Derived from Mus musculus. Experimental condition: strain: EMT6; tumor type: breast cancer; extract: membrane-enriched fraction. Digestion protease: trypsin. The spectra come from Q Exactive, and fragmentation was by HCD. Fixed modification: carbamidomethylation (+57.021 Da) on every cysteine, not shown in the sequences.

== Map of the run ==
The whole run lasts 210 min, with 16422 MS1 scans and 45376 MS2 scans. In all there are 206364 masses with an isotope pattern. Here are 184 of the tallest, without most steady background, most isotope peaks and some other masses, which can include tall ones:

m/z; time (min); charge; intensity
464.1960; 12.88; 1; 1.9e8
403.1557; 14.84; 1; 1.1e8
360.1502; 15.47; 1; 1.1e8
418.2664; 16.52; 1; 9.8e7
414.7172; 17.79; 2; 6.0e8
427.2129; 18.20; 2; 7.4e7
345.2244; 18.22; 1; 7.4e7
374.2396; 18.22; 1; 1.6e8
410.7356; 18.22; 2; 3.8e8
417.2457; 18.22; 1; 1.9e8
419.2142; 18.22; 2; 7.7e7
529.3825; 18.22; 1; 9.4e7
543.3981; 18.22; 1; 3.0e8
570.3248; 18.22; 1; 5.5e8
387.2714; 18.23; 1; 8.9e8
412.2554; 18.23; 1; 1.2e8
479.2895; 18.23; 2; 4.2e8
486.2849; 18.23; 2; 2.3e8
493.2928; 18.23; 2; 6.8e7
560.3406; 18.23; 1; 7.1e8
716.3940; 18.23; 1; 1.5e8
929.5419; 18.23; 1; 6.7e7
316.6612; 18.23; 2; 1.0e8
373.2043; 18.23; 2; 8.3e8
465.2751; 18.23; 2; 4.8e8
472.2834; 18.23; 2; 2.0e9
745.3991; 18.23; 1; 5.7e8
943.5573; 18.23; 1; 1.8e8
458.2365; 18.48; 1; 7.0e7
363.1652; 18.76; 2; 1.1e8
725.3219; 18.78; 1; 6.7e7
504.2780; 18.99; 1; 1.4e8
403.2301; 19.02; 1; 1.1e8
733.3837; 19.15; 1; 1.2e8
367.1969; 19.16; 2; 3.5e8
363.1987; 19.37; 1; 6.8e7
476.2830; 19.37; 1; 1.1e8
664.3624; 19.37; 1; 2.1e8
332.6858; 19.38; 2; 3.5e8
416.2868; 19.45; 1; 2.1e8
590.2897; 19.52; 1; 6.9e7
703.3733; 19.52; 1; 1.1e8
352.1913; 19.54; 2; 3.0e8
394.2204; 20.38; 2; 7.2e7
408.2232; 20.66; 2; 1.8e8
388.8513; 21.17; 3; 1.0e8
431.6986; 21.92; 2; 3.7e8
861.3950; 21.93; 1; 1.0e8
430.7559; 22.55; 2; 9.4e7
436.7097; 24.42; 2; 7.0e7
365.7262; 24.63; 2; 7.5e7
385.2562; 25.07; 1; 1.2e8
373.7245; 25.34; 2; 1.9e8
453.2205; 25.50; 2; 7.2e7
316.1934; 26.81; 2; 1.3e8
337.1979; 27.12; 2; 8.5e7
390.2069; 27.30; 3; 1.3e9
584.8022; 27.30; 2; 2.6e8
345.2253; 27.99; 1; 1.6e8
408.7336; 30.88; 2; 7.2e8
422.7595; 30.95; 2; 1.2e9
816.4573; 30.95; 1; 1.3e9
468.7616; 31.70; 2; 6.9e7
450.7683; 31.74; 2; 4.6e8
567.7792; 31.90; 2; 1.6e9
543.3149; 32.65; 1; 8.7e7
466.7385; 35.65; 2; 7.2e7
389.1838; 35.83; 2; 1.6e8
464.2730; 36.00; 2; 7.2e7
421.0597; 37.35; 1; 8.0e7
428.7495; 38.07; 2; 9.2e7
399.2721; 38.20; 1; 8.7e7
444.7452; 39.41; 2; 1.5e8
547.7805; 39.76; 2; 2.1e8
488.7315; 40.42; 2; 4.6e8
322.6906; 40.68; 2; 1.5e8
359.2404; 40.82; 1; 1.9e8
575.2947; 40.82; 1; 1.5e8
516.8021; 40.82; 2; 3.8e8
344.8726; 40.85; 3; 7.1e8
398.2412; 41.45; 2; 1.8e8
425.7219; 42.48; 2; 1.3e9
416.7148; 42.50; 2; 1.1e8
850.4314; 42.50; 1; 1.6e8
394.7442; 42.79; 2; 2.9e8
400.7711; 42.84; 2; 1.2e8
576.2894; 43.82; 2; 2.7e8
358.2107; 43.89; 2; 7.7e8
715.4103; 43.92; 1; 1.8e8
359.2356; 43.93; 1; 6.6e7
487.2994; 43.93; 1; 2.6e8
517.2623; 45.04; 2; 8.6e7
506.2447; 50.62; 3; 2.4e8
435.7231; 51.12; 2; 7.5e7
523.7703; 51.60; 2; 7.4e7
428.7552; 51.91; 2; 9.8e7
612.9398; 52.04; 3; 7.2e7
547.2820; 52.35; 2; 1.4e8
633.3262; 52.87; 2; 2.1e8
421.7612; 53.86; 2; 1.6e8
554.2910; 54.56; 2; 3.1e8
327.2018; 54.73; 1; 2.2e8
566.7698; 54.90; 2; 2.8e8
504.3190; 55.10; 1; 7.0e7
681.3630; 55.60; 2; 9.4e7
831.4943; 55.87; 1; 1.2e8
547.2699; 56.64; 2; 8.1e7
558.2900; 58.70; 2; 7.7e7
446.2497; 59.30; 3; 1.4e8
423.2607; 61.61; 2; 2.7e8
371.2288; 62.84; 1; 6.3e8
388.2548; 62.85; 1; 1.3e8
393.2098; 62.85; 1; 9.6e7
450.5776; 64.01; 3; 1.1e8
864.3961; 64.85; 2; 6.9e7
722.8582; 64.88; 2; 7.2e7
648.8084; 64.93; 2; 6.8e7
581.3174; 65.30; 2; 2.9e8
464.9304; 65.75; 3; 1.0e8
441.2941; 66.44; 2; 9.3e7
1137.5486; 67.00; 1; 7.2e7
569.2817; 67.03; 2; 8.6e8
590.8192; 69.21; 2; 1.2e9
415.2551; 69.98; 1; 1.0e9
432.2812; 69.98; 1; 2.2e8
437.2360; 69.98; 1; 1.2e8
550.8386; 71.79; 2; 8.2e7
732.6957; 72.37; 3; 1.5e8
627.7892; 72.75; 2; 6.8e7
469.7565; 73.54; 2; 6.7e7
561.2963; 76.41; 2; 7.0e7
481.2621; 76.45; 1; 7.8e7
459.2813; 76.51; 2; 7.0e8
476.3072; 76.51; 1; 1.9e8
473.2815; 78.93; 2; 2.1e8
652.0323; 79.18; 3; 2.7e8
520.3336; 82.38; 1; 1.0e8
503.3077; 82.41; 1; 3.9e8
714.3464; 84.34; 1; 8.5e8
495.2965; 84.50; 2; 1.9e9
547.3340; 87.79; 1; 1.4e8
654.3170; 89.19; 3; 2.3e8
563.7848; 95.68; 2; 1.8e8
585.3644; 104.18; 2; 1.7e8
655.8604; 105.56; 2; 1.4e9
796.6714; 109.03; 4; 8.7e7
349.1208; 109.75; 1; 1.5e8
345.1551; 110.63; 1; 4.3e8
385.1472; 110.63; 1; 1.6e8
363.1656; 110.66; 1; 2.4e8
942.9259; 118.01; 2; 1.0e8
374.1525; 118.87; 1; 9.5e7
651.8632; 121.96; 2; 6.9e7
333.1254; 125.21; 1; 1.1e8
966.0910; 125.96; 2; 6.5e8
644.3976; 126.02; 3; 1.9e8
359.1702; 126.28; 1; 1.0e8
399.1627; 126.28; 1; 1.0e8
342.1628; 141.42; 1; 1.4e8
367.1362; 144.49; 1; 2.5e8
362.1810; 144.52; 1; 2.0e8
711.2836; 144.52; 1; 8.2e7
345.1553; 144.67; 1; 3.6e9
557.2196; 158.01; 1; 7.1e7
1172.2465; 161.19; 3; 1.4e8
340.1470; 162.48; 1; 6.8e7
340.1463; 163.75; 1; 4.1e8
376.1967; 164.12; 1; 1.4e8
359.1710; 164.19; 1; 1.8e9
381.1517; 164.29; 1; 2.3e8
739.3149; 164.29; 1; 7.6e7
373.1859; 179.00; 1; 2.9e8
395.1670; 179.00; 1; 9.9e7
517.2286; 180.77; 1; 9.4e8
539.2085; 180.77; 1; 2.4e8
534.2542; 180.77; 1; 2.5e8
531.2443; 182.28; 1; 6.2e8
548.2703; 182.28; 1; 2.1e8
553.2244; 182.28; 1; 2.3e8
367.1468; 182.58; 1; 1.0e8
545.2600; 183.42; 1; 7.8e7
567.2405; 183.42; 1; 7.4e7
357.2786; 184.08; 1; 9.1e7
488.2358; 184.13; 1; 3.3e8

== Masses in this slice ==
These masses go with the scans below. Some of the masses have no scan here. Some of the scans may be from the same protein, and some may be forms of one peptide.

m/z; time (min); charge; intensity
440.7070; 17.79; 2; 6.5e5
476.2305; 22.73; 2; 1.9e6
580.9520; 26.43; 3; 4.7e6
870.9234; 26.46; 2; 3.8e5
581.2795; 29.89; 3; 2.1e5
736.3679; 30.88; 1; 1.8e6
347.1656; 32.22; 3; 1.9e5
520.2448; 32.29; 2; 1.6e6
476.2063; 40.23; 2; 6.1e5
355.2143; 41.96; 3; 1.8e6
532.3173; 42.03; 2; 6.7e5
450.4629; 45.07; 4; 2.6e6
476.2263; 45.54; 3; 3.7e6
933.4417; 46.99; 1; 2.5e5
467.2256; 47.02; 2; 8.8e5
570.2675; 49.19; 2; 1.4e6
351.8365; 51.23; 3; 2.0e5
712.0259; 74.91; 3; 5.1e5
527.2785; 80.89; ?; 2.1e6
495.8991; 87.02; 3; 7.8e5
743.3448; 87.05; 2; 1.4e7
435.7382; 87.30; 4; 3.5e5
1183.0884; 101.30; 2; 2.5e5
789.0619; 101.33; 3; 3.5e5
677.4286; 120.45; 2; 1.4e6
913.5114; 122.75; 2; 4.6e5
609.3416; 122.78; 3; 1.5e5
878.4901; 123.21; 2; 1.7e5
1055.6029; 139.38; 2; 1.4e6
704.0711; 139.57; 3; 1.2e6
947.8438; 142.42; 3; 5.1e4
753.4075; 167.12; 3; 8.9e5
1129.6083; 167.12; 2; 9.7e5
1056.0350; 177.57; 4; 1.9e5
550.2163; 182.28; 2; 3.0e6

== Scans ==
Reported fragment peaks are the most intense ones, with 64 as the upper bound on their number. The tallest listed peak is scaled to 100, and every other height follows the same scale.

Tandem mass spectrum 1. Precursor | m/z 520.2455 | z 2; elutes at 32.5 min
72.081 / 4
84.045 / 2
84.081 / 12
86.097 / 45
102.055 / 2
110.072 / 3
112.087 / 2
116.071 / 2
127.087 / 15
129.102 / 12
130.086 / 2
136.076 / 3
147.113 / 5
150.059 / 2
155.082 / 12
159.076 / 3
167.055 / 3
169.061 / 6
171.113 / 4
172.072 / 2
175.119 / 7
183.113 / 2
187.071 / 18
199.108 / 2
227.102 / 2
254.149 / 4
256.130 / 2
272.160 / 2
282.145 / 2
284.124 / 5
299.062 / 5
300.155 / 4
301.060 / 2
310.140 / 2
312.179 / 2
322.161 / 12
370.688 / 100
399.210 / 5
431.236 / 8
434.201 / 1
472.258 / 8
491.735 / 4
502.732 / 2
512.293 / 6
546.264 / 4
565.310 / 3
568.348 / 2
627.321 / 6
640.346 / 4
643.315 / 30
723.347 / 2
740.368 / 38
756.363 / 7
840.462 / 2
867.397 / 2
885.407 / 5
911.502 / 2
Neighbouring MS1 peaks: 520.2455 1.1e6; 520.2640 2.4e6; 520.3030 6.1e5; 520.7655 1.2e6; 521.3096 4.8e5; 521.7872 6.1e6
Best candidate: GPEEDLSHR
Confidence: almost certain, 99%
From: Putative divalent cation/proton antiporter TMEM165 (Tmem165, P52875)
Labelled peaks: 175.119 (y(1) +R), 312.179 (y(2) +H), 399.210 (y(3) +S), 512.293 (y(4) +L), 627.321 (y(5) +D), 756.363 (y(6) +E), 885.407 (y(7) +E), 491.735 (y(8)^2 +P), 155.082 (b(2) +GP), 284.124 (b(3) +E), 867.397 (y(7)-H2O), 434.201 (y(7)-H2O^2), 127.087 (a(2)), 256.130 (a(3)), 84.045 (immonium E-H2O), 86.097 (immonium L/I), 102.055 (immonium E), 110.072 (immonium H), 112.087 (immonium R-NH3)

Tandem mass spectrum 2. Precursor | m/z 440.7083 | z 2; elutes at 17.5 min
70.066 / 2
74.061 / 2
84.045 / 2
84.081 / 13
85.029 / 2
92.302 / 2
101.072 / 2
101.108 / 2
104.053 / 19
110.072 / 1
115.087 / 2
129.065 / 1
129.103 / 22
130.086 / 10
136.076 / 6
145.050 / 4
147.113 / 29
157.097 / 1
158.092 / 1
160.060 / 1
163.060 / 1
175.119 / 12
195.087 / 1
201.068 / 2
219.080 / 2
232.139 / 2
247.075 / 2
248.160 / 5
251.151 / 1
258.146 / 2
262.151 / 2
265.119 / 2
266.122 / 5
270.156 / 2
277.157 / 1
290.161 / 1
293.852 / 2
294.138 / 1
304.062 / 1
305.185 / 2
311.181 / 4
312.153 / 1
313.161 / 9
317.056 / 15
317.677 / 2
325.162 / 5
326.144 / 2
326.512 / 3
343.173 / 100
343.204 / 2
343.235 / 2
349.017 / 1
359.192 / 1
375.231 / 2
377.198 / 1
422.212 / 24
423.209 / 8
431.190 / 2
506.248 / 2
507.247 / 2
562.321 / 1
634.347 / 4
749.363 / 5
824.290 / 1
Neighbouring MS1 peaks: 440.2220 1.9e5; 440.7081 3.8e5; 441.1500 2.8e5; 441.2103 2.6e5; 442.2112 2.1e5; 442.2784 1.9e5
Best candidate: MDKEETK
Confidence: almost certain, 99%
From: Calumenin (Calu, O35887)
Labelled peaks: 147.113 (y(1) +K), 248.160 (y(2) +T), 377.198 (y(3) +E), 506.248 (y(4) +E), 634.347 (y(5) +K), 317.677 (y(5)^2), 749.363 (y(6) +D), 247.075 (b(2) +MD), 129.103 (y(1)-H2O), 130.086 (y(1)-NH3), 359.192 (y(3)-H2O), 219.080 (a(2)), 74.061 (immonium T), 84.045 (immonium E-H2O), 84.081 (immonium K-NH3), 101.108 (immonium K), 104.053 (immonium M)

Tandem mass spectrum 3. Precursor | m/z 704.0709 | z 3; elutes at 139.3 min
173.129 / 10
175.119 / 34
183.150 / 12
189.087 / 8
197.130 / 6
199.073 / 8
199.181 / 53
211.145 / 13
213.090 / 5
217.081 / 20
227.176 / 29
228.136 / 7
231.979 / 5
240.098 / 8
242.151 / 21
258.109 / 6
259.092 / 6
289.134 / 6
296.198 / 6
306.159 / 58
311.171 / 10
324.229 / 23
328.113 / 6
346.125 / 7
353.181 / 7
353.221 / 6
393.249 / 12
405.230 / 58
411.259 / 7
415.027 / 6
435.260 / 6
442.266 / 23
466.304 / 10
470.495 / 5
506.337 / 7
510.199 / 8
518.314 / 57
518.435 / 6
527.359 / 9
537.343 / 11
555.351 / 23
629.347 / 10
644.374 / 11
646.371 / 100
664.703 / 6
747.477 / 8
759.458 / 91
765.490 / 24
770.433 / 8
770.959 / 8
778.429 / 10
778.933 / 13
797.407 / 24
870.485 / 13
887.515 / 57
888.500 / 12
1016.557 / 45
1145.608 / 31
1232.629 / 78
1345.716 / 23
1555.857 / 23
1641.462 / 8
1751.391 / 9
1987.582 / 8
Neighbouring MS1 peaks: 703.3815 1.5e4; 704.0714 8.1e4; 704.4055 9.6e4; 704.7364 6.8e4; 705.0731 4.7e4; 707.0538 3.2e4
Best candidate: LLGASLPLLSEEQLQLVMR
Confidence: almost certain, 99%
From: Myb-binding protein 1A (Mybbp1a, Q7TPV4)
Labelled peaks: 175.119 (y(1) +R), 306.159 (y(2) +M), 405.230 (y(3) +V), 518.314 (y(4) +L), 646.371 (y(5) +Q), 759.458 (y(6) +L), 887.515 (y(7) +Q), 1016.557 (y(8) +E), 1145.608 (y(9) +E), 1232.629 (y(10) +S), 1345.716 (y(11) +L), 1555.857 (y(13) +PL), 778.429 (y(13)^2), 227.176 (b(2) +LL), 442.266 (b(5) +GAS), 555.351 (b(6) +L), 765.490 (b(8) +PL), 289.134 (y(2)-NH3), 629.347 (y(5)-NH3), 870.485 (y(7)-NH3), 537.343 (b(6)-H2O), 747.477 (b(8)-H2O), 199.181 (a(2)), 527.359 (a(6)), 183.150 (int. LP-CO), 189.087 (int. SE-CO), 199.073 (int. SE-H2O), 211.145 (int. LP), 217.081 (int. SE), 240.098 (int. EQ-H2O), 242.151 (int. QL), 258.109 (int. EQ), 259.092 (int. EE), 324.229 (int. LPL), 328.113 (int. SEE-H2O), 346.125 (int. SEE), 411.259 (int. SLPL), 778.933 (y(13)^2 iso1)

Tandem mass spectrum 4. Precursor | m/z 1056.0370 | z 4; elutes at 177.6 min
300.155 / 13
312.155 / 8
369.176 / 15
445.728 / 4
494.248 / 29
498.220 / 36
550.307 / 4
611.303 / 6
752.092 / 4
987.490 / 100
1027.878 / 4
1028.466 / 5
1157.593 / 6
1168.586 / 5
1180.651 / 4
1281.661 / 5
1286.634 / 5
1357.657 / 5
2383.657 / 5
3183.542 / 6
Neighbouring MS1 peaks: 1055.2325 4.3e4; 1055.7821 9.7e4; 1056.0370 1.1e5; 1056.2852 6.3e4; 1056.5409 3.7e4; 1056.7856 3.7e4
Best candidate: SLSFLFEYIGEMGKDYIYAVTPLLEDALMDRDLVHR selected as M+1
Confidence: about even, 60%
From: Splicing factor 3B subunit 1 (Sf3b1, Q99NB9), if the peptide is right
Labelled peaks: 987.490 (b(8)), 1157.593 (b(10) +IG), 1286.634 (b(11) +E), 300.155 (int. IGE)

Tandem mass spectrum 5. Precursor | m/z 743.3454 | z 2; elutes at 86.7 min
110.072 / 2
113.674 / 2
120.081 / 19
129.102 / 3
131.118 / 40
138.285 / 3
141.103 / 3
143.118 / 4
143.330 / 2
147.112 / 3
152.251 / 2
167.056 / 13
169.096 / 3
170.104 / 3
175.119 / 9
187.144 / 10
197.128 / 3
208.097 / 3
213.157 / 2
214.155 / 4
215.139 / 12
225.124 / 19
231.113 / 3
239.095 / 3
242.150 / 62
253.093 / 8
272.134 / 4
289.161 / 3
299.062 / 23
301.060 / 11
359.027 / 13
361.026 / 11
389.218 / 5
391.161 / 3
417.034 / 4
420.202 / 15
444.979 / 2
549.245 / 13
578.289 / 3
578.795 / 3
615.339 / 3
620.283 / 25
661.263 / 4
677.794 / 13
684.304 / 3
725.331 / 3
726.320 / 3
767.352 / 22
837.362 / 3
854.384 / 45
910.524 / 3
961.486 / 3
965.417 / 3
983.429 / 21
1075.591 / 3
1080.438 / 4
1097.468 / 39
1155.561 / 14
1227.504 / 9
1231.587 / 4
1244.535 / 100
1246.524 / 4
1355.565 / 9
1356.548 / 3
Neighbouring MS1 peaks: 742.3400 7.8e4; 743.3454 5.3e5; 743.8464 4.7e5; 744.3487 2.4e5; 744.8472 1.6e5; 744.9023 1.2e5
Best candidate: IQFNESFAEMNR
Confidence: almost certain, 99%
From: Cytochrome c oxidase subunit 4 isoform 1, mitochondrial (Cox4i1, P19783)
Labelled peaks: 175.119 (y(1) +R), 289.161 (y(2) +N), 420.202 (y(3) +M), 549.245 (y(4) +E), 620.283 (y(5) +A), 767.352 (y(6) +F), 854.384 (y(7) +S), 983.429 (y(8) +E), 1097.468 (y(9) +N), 1244.535 (y(10) +F), 242.150 (b(2) +IQ), 389.218 (b(3) +F), 272.134 (y(2)-NH3), 837.362 (y(7)-NH3), 965.417 (y(8)-H2O), 1080.438 (y(9)-NH3), 1227.504 (y(10)-NH3), 1355.565 (y(11)-NH3), 677.794 (y(11)-H2O^2), 225.124 (b(2)-NH3), 214.155 (a(2)), 391.161 (int. FNE), 120.081 (immonium F)

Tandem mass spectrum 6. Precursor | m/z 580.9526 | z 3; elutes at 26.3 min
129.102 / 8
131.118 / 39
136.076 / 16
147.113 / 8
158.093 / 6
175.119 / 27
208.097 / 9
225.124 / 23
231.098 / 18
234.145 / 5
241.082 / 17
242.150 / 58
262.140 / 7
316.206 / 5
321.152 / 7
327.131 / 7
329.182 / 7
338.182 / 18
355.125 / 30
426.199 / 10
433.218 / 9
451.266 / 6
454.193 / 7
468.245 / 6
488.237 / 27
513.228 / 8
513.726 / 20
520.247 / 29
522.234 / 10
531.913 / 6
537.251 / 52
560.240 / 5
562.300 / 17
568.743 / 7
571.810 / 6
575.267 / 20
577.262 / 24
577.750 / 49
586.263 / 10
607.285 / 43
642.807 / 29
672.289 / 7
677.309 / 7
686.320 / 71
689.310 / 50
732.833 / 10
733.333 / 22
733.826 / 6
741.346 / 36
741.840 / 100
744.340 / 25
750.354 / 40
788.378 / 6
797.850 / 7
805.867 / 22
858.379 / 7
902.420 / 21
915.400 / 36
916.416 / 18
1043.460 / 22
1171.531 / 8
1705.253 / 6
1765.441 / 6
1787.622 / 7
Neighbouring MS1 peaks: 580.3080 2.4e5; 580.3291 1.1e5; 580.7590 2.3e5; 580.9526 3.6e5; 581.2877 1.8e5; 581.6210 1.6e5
Best candidate: LQQSLQQGNHSSGSNR
Confidence: almost certain, 99%
From: Myb-binding protein 1A (Mybbp1a, Q7TPV4)
Labelled peaks: 175.119 (y(1) +R), 433.218 (y(4) +GSN), 520.247 (y(5) +S), 607.285 (y(6) +S), 744.340 (y(7) +H), 858.379 (y(8) +N), 915.400 (y(9) +G), 1043.460 (y(10) +Q), 522.234 (y(10)^2), 1171.531 (y(11) +Q), 586.263 (y(11)^2), 642.807 (y(12)^2 +L), 686.320 (y(13)^2 +S), 750.354 (y(14)^2 +Q), 242.150 (b(2) +LQ), 158.093 (y(1)-NH3), 513.228 (y(10)-H2O^2), 513.726 (y(10)-NH3^2), 577.262 (y(11)-H2O^2), 577.750 (y(11)-NH3^2), 677.309 (y(13)-H2O^2), 741.346 (y(14)-H2O^2), 741.840 (y(14)-NH3^2), 805.867 (y(15)-NH3^2), 225.124 (b(2)-NH3), 575.267 (prec-NH3^3), 329.182 (int. QSL)

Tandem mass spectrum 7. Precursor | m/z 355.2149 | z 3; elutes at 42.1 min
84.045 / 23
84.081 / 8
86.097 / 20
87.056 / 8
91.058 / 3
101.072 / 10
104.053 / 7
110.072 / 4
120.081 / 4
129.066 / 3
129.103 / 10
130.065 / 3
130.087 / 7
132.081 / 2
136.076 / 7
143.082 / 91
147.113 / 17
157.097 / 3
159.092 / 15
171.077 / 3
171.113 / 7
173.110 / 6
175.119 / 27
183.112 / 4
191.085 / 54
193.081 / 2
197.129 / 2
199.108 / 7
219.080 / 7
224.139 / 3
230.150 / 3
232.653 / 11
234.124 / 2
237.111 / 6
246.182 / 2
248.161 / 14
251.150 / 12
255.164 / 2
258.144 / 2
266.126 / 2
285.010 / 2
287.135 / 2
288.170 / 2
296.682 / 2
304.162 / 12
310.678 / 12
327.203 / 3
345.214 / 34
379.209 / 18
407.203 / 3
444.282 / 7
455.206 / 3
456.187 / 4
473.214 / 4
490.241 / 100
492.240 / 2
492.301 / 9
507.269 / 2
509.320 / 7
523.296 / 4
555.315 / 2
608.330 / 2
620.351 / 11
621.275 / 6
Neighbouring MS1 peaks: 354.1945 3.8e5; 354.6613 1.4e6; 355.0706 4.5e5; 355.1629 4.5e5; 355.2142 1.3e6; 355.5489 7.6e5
Best candidate: LHQLQVPTK
Confidence: almost certain, 99%
From: Probable rRNA-processing protein EBP2 (Ebna1bp2, Q9D903)
Labelled peaks: 147.113 (y(1) +K), 248.161 (y(2) +T), 345.214 (y(3) +P), 173.110 (y(3)^2), 444.282 (y(4) +V), 251.150 (b(2) +LH), 379.209 (b(3) +Q), 620.351 (b(5) +LQ), 310.678 (b(5)^2), 129.103 (y(1)-H2O), 130.087 (y(1)-NH3), 230.150 (y(2)-H2O), 327.203 (y(3)-H2O), 555.315 (y(5)-NH3), 507.269 (int. HQLQ), 84.045 (immonium Q-NH3), 84.081 (immonium K-NH3), 86.097 (immonium L/I), 101.072 (immonium Q), 110.072 (immonium H)

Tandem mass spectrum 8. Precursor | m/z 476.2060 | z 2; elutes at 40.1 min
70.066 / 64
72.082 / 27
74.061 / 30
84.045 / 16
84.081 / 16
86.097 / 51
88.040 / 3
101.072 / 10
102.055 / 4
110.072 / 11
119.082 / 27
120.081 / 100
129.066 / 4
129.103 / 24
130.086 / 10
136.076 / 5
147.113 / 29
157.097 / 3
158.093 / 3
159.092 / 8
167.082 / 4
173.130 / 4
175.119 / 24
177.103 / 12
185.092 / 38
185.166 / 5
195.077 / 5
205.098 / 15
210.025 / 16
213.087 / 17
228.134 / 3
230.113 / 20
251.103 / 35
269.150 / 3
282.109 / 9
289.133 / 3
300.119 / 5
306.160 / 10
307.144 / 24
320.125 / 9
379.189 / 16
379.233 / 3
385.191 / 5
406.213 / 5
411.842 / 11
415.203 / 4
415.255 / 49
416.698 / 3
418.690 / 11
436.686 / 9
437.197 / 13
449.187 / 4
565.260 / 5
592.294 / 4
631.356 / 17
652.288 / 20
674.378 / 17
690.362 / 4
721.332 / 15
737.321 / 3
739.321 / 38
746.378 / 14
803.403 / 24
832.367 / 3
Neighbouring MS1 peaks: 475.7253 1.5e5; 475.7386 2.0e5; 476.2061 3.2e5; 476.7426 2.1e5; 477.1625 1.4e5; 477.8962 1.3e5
Best candidate: DPSSQMMR
Confidence: almost certain, 99%
From: ATP-dependent RNA helicase DDX54 (Ddx54, Q8K4L0)
Labelled peaks: 175.119 (y(1) +R), 306.160 (y(2) +M), 437.197 (y(3) +M), 565.260 (y(4) +Q), 652.288 (y(5) +S), 739.321 (y(6) +S), 418.690 (y(7)^2 +P), 213.087 (b(2) +DP), 300.119 (b(3) +S), 158.093 (y(1)-NH3), 289.133 (y(2)-NH3), 195.077 (b(2)-H2O), 282.109 (b(3)-H2O), 88.040 (a(1)), 185.092 (a(2)), 70.066 (immonium P), 84.045 (immonium Q-NH3), 101.072 (immonium Q)

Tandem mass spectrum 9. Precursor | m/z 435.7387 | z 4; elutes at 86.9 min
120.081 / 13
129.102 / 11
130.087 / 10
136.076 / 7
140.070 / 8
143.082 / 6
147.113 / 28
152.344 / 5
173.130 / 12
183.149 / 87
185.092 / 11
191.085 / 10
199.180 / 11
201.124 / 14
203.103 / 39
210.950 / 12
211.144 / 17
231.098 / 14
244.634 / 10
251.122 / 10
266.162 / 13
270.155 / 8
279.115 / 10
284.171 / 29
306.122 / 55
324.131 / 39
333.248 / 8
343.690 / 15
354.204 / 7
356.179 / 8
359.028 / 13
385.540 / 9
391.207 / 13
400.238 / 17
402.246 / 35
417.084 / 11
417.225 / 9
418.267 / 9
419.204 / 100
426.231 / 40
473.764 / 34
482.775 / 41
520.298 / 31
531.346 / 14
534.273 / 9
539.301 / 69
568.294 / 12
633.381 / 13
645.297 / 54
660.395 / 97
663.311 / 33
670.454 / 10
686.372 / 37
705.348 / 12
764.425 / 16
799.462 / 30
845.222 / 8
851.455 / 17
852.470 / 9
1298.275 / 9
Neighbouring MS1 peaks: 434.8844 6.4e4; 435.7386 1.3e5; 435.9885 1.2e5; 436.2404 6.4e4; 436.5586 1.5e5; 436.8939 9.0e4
Best candidate: EGHLPEILSMIHVHK
Confidence: almost certain, 99%
From: Cystine/glutamate transporter (Slc7a11, Q9WTR6)
Labelled peaks: 147.113 (y(1) +K), 284.171 (y(2) +H), 520.298 (y(4) +HV), 633.381 (y(5) +I), 764.425 (y(6) +M), 851.455 (y(7) +S), 426.231 (y(7)^2), 482.775 (y(8)^2 +L), 324.131 (b(3) +EGH), 534.273 (b(5) +LP), 663.311 (b(6) +E), 129.102 (y(1)-H2O), 130.087 (y(1)-NH3), 266.162 (y(2)-H2O), 417.225 (y(7)-H2O^2), 473.764 (y(8)-H2O^2), 306.122 (b(3)-H2O), 419.204 (b(4)-H2O), 645.297 (b(6)-H2O), 173.130 (int. LS-CO), 183.149 (int. LP-CO), 201.124 (int. LS), 211.144 (int. LP)

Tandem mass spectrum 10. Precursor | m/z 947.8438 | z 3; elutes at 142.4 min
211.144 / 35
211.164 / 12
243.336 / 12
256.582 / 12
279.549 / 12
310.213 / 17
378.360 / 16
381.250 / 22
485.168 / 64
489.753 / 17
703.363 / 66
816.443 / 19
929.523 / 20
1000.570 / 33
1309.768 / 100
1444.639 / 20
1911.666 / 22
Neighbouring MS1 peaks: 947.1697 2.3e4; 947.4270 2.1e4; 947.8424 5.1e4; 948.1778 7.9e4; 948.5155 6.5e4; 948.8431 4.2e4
Best candidate: LLNQLQYCEEAGIPLVAIIGEQELK
Confidence: about even, 60%
From: Histidine--tRNA ligase, cytoplasmic (Hars1, Q61035), if the peptide is right
Labelled peaks: 703.363 (y(6)), 816.443 (y(7) +I), 929.523 (y(8) +I), 1000.570 (y(9) +A), 1309.768 (y(12) +PLV), 211.144 (int. IP), 310.213 (int. PLV), 381.250 (int. GIPL)

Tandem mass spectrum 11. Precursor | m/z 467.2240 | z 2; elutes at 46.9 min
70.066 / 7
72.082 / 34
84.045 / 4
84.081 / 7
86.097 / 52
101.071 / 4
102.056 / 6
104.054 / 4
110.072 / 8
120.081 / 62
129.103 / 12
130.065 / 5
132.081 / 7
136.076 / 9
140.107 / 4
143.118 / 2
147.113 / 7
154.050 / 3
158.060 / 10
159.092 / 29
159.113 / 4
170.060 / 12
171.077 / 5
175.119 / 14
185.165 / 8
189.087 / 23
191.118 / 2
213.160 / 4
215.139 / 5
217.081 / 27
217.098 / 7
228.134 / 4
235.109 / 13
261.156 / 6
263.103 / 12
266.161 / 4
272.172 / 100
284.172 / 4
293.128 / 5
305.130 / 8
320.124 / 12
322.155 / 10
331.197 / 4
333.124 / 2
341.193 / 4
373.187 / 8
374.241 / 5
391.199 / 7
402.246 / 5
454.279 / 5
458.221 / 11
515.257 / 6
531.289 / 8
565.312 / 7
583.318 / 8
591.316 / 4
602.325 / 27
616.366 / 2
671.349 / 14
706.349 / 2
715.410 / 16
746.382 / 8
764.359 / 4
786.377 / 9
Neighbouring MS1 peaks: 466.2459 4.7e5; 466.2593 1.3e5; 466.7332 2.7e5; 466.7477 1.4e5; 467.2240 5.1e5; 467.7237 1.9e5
Best candidate: FDGVQDPR
Confidence: almost certain, 99%
From: Membrane-associated progesterone receptor component 1 (Pgrmc1, O55022)
Labelled peaks: 175.119 (y(1) +R), 272.172 (y(2) +P), 515.257 (y(4) +QD), 671.349 (y(6) +GV), 786.377 (y(7) +D), 263.103 (b(2) +FD), 320.124 (b(3) +G), 235.109 (a(2)), 458.221 (prec-H2O^2), 228.134 (int. VQ), 70.066 (immonium P), 72.082 (immonium V), 84.045 (immonium Q-NH3), 101.071 (immonium Q), 120.081 (immonium F)
Further peaks fit a co-eluting peptide: SEIAELNR (2+, m/z 466.25): 217.081 (b(2)), 402.246 (y(3)), 531.289 (y(4)), 602.325 (y(5)), 715.410 (y(6))

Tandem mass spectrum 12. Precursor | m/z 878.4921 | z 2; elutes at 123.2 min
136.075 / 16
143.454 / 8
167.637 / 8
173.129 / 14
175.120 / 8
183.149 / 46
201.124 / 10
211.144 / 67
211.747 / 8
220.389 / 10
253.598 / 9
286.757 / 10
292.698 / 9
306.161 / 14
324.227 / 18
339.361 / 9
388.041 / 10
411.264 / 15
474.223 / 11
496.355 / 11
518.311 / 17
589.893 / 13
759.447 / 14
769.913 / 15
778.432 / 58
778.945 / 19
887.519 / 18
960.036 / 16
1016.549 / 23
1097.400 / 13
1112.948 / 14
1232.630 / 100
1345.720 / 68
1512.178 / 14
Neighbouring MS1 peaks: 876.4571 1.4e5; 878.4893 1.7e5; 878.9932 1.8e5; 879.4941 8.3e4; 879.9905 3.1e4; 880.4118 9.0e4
Compared with scan 3, this peptide measures about 354.22 Da lighter. The peaks in common include that scan's y(2), y(4), y(6), y(7), y(8), y(10), y(11) and y(13)^2. Moved by the same mass: that scan's b(6) to 201.124 (b(2) here), b(8) to 411.264 (b(4) here).
Best candidate: SLPLLSEEQLQLVMR
Confidence: almost certain, 99%
From: Myb-binding protein 1A (Mybbp1a, Q7TPV4)
Labelled peaks: 175.120 (y(1) +R), 306.161 (y(2) +M), 518.311 (y(4) +LV), 759.447 (y(6) +LQ), 887.519 (y(7) +Q), 1016.549 (y(8) +E), 1232.630 (y(10) +SE), 1345.720 (y(11) +L), 778.432 (y(13)^2 +PL), 201.124 (b(2) +SL), 411.264 (b(4) +PL), 769.913 (y(13)-NH3^2), 173.129 (a(2)), 183.149 (int. LP-CO), 211.144 (int. LP), 324.227 (int. LPL)

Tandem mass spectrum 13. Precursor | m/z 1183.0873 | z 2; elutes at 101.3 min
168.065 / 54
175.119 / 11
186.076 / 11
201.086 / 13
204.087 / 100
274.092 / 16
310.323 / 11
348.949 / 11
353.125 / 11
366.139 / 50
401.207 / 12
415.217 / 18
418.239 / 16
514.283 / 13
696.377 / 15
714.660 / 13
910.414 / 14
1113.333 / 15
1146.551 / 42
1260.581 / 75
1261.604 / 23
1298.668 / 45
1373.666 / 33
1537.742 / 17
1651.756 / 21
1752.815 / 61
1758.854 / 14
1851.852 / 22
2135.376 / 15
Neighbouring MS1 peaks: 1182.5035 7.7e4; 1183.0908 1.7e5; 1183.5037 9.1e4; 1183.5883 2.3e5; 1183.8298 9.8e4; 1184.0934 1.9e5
Best candidate: LTEAVVTDYLNSGNANDAVSGVR
Confidence: highly likely, 90%
From: Eukaryotic translation initiation factor 4 gamma 2 (Eif4g2, Q62448)
Labelled peaks: 175.119 (y(1) +R), 418.239 (y(4) +SGV), 1146.551 (y(12)), 1260.581 (y(13) +N), 1373.666 (y(14) +L), 1651.756 (y(16) +DY), 1752.815 (y(17) +T), 1851.852 (y(18) +V), 415.217 (b(4)), 514.283 (b(5) +V), 401.207 (y(4)-NH3), 696.377 (b(7)-H2O), 201.086 (int. EA)

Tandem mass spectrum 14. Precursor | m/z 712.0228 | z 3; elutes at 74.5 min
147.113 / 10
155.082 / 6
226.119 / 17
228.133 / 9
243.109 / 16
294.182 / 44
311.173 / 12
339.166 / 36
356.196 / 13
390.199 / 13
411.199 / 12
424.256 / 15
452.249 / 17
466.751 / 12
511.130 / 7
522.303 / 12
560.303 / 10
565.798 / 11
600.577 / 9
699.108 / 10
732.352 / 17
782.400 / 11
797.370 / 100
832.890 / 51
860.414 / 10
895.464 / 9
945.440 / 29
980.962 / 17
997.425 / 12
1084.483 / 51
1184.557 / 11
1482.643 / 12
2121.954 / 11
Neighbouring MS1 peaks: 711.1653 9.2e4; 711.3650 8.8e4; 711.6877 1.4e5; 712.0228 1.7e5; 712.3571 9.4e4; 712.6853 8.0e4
Best candidate: QNLLAPQNAVSSEEKDDFK selected as M+1
Confidence: highly likely, 90%
From: Osteopontin (Spp1, P10923)
Labelled peaks: 147.113 (y(1) +K), 294.182 (y(2) +F), 1084.483 (y(9)), 797.370 (y(14)^2), 832.890 (y(15)^2 +A), 243.109 (b(2) +QN), 356.196 (b(3) +L), 339.166 (b(3)-NH3), 452.249 (b(4)-NH3), 522.303 (b(5)-H2O), 226.119 (int. PQ), 228.133 (int. NL), 411.199 (int. APQN)

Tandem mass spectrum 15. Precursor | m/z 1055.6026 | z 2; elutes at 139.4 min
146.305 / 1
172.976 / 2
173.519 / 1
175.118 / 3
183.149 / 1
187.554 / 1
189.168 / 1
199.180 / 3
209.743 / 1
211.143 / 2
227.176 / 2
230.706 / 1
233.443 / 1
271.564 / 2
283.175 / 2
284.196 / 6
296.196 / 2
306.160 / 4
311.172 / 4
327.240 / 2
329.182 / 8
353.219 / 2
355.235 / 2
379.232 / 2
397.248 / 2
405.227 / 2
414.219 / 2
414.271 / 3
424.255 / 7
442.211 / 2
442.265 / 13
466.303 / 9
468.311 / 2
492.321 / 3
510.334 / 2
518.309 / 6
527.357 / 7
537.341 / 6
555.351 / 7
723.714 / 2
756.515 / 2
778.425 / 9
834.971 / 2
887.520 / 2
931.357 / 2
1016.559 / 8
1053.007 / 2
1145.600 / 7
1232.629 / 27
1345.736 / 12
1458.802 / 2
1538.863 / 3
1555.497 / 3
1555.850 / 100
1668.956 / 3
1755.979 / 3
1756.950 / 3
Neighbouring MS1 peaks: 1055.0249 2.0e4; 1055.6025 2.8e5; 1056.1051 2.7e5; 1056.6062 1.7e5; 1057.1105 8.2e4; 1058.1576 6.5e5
Same neutral mass as scan 3, at another charge and at about the same time. Shared peaks include that scan's y(4), y(7), y(8), y(9), y(10), y(11), y(13) and y(13)^2.
Best candidate: LLGASLPLLSEEQLQLVMR
Confidence: almost certain, 99%
From: Myb-binding protein 1A (Mybbp1a, Q7TPV4)
Labelled peaks: 175.118 (y(1) +R), 306.160 (y(2) +M), 405.227 (y(3) +V), 518.309 (y(4) +L), 887.520 (y(7) +QLQ), 1016.559 (y(8) +E), 1145.600 (y(9) +E), 1232.629 (y(10) +S), 1345.736 (y(11) +L), 1458.802 (y(12) +L), 1555.850 (y(13) +P), 778.425 (y(13)^2), 1668.956 (y(14) +L), 834.971 (y(14)^2), 1755.979 (y(15) +S), 227.176 (b(2) +LL), 284.196 (b(3) +G), 355.235 (b(4) +A), 442.265 (b(5) +S), 555.351 (b(6) +L), 424.255 (b(5)-H2O), 537.341 (b(6)-H2O), 199.180 (a(2)), 327.240 (a(4)), 414.271 (a(5)), 527.357 (a(6)), 183.149 (int. LP-CO), 211.143 (int. LP), 329.182 (int. LGAS)

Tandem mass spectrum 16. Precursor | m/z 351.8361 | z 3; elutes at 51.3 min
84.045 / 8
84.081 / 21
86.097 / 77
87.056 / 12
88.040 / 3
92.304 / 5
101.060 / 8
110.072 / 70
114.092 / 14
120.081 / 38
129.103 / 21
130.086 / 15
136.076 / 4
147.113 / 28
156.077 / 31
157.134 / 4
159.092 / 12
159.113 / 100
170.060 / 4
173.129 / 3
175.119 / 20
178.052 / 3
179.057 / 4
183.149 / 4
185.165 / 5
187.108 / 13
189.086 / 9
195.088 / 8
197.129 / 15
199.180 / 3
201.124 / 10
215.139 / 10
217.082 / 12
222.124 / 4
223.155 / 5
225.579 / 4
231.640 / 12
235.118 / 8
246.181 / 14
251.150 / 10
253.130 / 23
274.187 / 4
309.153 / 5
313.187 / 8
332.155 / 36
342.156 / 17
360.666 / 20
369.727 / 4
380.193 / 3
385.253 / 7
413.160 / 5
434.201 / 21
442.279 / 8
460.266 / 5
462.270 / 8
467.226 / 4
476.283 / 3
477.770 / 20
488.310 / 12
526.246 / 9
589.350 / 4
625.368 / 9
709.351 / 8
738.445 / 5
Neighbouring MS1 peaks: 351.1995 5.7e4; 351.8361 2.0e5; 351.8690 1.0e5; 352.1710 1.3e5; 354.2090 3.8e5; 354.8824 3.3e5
Best candidate: SVFGHICPH
Confidence: almost certain, 99%
From: Myb-binding protein 1A (Mybbp1a, Q7TPV4)
Labelled peaks: 156.077 (y(1) +H), 253.130 (y(2) +P), 413.160 (y(3) +C), 526.246 (y(4) +I), 332.155 (y(5)^2 +H), 360.666 (y(6)^2 +G), 434.201 (y(7)^2 +F), 187.108 (b(2) +SV), 235.118 (y(2)-H2O), 159.113 (a(2)), 195.088 (int. GH), 223.155 (int. HI-CO), 251.150 (int. HI), 342.156 (int. FGH), 86.097 (immonium L/I), 110.072 (immonium H), 120.081 (immonium F)

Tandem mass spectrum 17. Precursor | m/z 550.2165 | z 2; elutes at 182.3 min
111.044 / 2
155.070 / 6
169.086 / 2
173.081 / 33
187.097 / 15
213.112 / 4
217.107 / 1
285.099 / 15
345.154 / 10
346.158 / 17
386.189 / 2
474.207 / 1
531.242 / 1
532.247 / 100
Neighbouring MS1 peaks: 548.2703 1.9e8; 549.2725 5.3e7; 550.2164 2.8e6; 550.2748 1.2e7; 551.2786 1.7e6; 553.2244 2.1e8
Best candidate: IACEEEFSD
Confidence: about even, 45%
From: Histone deacetylase 1 (Hdac1, O09106), if the peptide is right
Labelled peaks: 345.154 (b(3) +IAC), 474.207 (b(4) +E)

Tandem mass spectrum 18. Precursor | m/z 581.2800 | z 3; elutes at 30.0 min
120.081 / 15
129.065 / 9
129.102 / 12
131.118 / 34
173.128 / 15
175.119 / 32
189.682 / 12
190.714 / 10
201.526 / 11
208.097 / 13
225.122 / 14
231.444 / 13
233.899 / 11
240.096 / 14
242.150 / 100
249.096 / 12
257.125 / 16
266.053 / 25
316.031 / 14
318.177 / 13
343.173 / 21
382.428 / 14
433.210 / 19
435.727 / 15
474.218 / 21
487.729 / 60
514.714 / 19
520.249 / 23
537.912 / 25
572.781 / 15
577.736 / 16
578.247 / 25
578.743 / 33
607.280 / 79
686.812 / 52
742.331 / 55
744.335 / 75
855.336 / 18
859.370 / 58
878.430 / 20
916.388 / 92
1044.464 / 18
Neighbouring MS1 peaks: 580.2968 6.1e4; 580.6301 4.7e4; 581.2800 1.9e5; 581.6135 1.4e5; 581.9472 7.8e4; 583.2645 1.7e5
Compared with scan 6, the neutral mass is about 0.98 Da heavier. Recurring here: that scan's b(2), y(1), y(4), y(5), y(6) and y(7). Shifted by that mass, divided by the ion's charge: that scan's y(8) to 859.370, y(9) to 916.388, y(10) to 1044.464, y(13)^2 to 686.812.
Best candidate: LQQSLQQGN(deam)HSSGSNR
Confidence: almost certain, 98%
From: Myb-binding protein 1A (Mybbp1a, Q7TPV4)
Labelled peaks: 175.119 (y(1) +R), 433.210 (y(4) +GSN), 520.249 (y(5) +S), 607.280 (y(6) +S), 744.335 (y(7) +H), 859.370 (y(8) +N(deam)), 916.388 (y(9) +G), 1044.464 (y(10) +Q), 686.812 (y(13)^2 +SLQ), 242.150 (b(2) +LQ), 578.247 (y(11)-NH3^2), 742.331 (y(14)-NH3^2), 225.122 (b(2)-NH3), 257.125 (int. QQ)

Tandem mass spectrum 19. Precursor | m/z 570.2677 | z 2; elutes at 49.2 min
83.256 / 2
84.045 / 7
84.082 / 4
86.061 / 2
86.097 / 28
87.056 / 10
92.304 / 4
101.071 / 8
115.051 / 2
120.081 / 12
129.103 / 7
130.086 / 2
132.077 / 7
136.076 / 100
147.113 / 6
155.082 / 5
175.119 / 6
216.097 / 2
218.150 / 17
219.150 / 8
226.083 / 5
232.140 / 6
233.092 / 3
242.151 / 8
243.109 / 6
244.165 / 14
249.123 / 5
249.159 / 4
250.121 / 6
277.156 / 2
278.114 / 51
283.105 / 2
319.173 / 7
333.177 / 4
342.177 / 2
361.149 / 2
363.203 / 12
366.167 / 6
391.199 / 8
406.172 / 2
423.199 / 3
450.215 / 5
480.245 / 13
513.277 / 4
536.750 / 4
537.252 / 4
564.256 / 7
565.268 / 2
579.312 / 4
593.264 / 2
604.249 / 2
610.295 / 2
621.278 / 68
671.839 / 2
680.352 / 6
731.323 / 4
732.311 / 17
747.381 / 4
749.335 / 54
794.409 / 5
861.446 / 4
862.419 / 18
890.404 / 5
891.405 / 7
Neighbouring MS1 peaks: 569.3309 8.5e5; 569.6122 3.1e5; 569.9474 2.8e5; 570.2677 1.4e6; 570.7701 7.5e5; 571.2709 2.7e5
Best candidate: GGYLQGNMSGR
Confidence: almost certain, 99%
From: Cystine/glutamate transporter (Slc7a11, Q9WTR6)
Labelled peaks: 175.119 (y(1) +R), 232.140 (y(2) +G), 319.173 (y(3) +S), 450.215 (y(4) +M), 564.256 (y(5) +N), 621.278 (y(6) +G), 749.335 (y(7) +Q), 862.419 (y(8) +L), 115.051 (b(2) +GG), 278.114 (b(3) +Y), 391.199 (b(4) +L), 604.249 (y(6)-NH3), 731.323 (y(7)-H2O), 732.311 (y(7)-NH3), 366.167 (y(7)-H2O^2), 423.199 (y(8)-NH3^2), 87.056 (a(2)), 250.121 (a(3)), 363.203 (a(4)), 242.151 (int. LQ), 249.159 (int. YL-CO), 277.156 (int. YL), 84.045 (immonium Q-NH3), 86.097 (immonium L/I), 101.071 (immonium Q), 136.076 (immonium Y)

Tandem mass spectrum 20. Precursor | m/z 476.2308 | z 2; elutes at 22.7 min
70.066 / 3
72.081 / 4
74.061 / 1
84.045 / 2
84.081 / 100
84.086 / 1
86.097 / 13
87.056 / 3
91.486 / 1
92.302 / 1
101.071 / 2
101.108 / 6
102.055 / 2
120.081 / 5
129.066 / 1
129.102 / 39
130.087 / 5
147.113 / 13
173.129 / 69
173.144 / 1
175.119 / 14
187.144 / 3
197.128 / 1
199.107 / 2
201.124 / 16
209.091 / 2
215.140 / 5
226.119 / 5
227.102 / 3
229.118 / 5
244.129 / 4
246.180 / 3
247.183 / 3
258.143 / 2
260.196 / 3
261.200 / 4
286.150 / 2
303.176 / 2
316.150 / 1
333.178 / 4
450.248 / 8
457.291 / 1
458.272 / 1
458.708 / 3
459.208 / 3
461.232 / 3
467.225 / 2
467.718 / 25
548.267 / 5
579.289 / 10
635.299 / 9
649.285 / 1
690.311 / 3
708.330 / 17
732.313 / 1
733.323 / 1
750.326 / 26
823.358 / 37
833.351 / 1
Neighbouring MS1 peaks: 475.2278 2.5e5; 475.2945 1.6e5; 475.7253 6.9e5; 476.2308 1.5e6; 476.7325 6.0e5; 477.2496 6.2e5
Best candidate: KDEEFQR
Confidence: almost certain, 99%
From: Putative divalent cation/proton antiporter TMEM165 (Tmem165, P52875)
Labelled peaks: 175.119 (y(1) +R), 303.176 (y(2) +Q), 450.248 (y(3) +F), 579.289 (y(4) +E), 708.330 (y(5) +E), 823.358 (y(6) +D), 244.129 (b(2) +KD), 649.285 (b(5) +EEF), 286.150 (y(2)-NH3), 226.119 (b(2)-H2O), 227.102 (b(2)-NH3), 101.108 (a(1)), 467.225 (prec-H2O^2), 467.718 (prec-NH3^2), 84.045 (immonium E-H2O), 84.081 (immonium K-NH3), 101.071 (immonium Q), 102.055 (immonium E), 120.081 (immonium F)

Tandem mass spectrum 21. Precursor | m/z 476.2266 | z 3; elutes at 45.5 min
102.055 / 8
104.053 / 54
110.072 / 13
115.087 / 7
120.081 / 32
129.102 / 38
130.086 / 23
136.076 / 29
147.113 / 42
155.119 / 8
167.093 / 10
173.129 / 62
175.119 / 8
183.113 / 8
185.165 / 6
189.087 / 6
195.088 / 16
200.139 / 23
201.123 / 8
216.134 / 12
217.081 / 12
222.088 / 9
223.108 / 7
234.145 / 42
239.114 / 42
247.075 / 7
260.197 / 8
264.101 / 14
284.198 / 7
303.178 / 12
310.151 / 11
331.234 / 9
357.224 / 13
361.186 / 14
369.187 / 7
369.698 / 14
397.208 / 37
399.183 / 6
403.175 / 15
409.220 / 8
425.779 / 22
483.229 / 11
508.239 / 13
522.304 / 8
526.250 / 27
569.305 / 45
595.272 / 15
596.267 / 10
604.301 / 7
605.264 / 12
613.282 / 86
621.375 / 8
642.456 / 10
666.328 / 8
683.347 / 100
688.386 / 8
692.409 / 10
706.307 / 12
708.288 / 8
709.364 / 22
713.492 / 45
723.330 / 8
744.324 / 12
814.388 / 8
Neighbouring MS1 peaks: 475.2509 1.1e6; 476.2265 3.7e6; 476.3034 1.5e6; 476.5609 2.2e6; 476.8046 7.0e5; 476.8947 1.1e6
Best candidate: SIRPDNMSEYSK
Confidence: almost certain, 99%
From: Histone deacetylase 1 (Hdac1, O09106) (or a close relative)
Labelled peaks: 147.113 (y(1) +K), 234.145 (y(2) +S), 397.208 (y(3) +Y), 526.250 (y(4) +E), 613.282 (y(5) +S), 744.324 (y(6) +M), 201.123 (b(2) +SI), 357.224 (b(3) +R), 569.305 (b(5) +PD), 683.347 (b(6) +N), 814.388 (b(7) +M), 129.102 (y(1)-H2O), 130.086 (y(1)-NH3), 216.134 (y(2)-H2O), 508.239 (y(4)-H2O), 595.272 (y(5)-H2O), 605.264 (y(10)-NH3^2), 183.113 (b(2)-H2O), 399.183 (b(7)-NH3^2), 173.129 (a(2)), 189.087 (int. SE-CO), 217.081 (int. SE), 369.187 (int. RPD), 483.229 (int. RPDN), 102.055 (immonium E), 104.053 (immonium M), 136.076 (immonium Y)

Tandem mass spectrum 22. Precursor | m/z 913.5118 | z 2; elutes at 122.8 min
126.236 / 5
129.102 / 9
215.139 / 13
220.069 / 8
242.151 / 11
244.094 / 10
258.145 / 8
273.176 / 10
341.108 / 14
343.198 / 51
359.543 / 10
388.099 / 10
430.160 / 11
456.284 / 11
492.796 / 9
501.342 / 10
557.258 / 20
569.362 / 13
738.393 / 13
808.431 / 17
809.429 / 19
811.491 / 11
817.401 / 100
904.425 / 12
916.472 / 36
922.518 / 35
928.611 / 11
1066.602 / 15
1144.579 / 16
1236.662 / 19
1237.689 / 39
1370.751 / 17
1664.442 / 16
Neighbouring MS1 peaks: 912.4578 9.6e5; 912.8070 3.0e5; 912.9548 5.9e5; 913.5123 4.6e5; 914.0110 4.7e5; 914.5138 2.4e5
Best candidate: TLQIILEVVPEDSKEL
Confidence: almost certain, 99%
From: Cystine/glutamate transporter (Slc7a11, Q9WTR6)
Labelled peaks: 817.401 (y(7)), 916.472 (y(8) +V), 1144.579 (y(10) +EV), 1370.751 (y(12) +IL), 215.139 (b(2) +TL), 343.198 (b(3) +Q), 456.284 (b(4) +I), 569.362 (b(5) +I), 811.491 (b(7) +LE), 242.151 (int. LQ), 258.145 (int. KE), 557.258 (int. PEDSK)

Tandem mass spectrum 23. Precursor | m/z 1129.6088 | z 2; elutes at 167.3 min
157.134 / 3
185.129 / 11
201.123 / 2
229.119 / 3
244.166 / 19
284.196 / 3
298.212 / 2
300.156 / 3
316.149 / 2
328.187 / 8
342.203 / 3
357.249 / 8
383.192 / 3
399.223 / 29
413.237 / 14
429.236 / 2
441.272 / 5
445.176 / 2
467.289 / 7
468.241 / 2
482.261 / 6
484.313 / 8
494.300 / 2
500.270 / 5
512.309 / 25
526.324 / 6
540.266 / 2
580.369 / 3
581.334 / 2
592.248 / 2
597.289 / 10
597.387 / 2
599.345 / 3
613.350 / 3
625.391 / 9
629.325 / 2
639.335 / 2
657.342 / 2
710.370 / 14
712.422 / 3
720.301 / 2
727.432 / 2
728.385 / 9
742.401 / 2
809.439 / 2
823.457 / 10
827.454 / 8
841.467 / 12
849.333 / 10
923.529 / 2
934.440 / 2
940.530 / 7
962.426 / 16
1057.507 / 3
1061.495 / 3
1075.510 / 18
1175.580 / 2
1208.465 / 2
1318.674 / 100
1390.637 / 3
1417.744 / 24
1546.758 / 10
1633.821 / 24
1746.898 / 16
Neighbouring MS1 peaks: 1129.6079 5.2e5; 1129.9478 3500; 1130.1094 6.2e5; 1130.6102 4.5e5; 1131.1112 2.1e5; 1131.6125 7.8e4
Best candidate: ALVDILSEVPESMFQEILPK
Confidence: almost certain, 99%
From: Myb-binding protein 1A (Mybbp1a, Q7TPV4)
Labelled peaks: 244.166 (y(2) +PK), 357.249 (y(3) +L), 727.432 (y(6) +QEI), 1318.674 (y(11)), 1417.744 (y(12) +V), 1546.758 (y(13) +E), 1633.821 (y(14) +S), 1746.898 (y(15) +L), 185.129 (b(2) +AL), 284.196 (b(3) +V), 399.223 (b(4) +D), 512.309 (b(5) +I), 625.391 (b(6) +L), 712.422 (b(7) +S), 841.467 (b(8) +E), 940.530 (b(9) +V), 494.300 (b(5)-H2O), 823.457 (b(8)-H2O), 157.134 (a(2)), 484.313 (a(5)), 201.123 (int. LS), 229.119 (int. DI), 316.149 (int. SEV), 328.187 (int. LVD), 342.203 (int. DIL), 429.236 (int. DILS), 441.272 (int. LVDI), 445.176 (int. PESM), 720.301 (int. PESMFQ)

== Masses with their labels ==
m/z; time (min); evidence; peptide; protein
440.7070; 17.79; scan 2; MDKEETK; Calu
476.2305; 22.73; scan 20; KDEEFQR; Tmem165
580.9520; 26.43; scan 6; LQQSLQQGNHSSGSNR; Mybbp1a
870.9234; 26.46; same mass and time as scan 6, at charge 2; LQQSLQQGNHSSGSNR; Mybbp1a
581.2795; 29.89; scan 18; LQQSLQQGN(deam)HSSGSNR; Mybbp1a
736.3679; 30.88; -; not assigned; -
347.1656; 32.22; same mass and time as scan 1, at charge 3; GPEEDLSHR; Tmem165
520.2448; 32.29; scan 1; GPEEDLSHR; Tmem165
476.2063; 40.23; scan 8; DPSSQMMR; Ddx54
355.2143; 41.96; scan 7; LHQLQVPTK; Ebna1bp2
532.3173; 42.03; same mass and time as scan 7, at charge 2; LHQLQVPTK; Ebna1bp2
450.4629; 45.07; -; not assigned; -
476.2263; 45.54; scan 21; SIRPDNMSEYSK; Hdac1 (or a close relative)
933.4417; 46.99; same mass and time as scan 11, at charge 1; FDGVQDPR; Pgrmc1
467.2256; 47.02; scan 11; FDGVQDPR; Pgrmc1
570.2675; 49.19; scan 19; GGYLQGNMSGR; Slc7a11
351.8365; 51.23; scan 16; SVFGHICPH; Mybbp1a
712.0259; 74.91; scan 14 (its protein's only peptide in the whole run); QNLLAPQNAVSSEEKDDFK selected as M+1; Spp1 (rests on one peptide)
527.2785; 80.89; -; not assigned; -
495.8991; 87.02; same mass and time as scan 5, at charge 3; IQFNESFAEMNR; Cox4i1
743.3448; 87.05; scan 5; IQFNESFAEMNR; Cox4i1
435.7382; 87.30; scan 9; EGHLPEILSMIHVHK; Slc7a11
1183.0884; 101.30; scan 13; LTEAVVTDYLNSGNANDAVSGVR; Eif4g2
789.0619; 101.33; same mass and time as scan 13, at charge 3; LTEAVVTDYLNSGNANDAVSGVR; Eif4g2
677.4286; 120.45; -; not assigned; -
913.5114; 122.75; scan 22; TLQIILEVVPEDSKEL; Slc7a11
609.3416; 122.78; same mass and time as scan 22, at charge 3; TLQIILEVVPEDSKEL; Slc7a11
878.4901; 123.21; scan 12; SLPLLSEEQLQLVMR; Mybbp1a
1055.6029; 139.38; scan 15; LLGASLPLLSEEQLQLVMR; Mybbp1a
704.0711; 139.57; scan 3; LLGASLPLLSEEQLQLVMR; Mybbp1a
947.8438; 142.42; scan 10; LLNQLQYCEEAGIPLVAIIGEQELK (uncertain); Hars1, if the peptide is right
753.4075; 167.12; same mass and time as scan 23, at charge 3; ALVDILSEVPESMFQEILPK; Mybbp1a
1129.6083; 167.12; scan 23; ALVDILSEVPESMFQEILPK; Mybbp1a
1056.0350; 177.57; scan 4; SLSFLFEYIGEMGKDYIYAVTPLLEDALMDRDLVHR selected as M+1 (uncertain); Sf3b1, if the peptide is right
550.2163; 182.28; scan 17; IACEEEFSD (only a guess); Hdac1, if the peptide is right

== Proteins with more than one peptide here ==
- Scans 1 and 20: 2 peptides of Putative divalent cation/proton antiporter TMEM165 (Tmem165, P52875). These scans cover residues 34-42 and 200-206 of its 323 residues.
- Scans 3, 6, 12, 15, 16, 18 and 23: 5 peptides of Myb-binding protein 1A (Mybbp1a, Q7TPV4). These scans cover residues 178-197, 306-324, 670-678 and 1116-1131 of its 1344 residues.
- Scans 9, 19 and 22: 3 peptides of Cystine/glutamate transporter (Slc7a11, Q9WTR6). These scans cover residues 13-23, 348-362 and 487-502 of its 502 residues.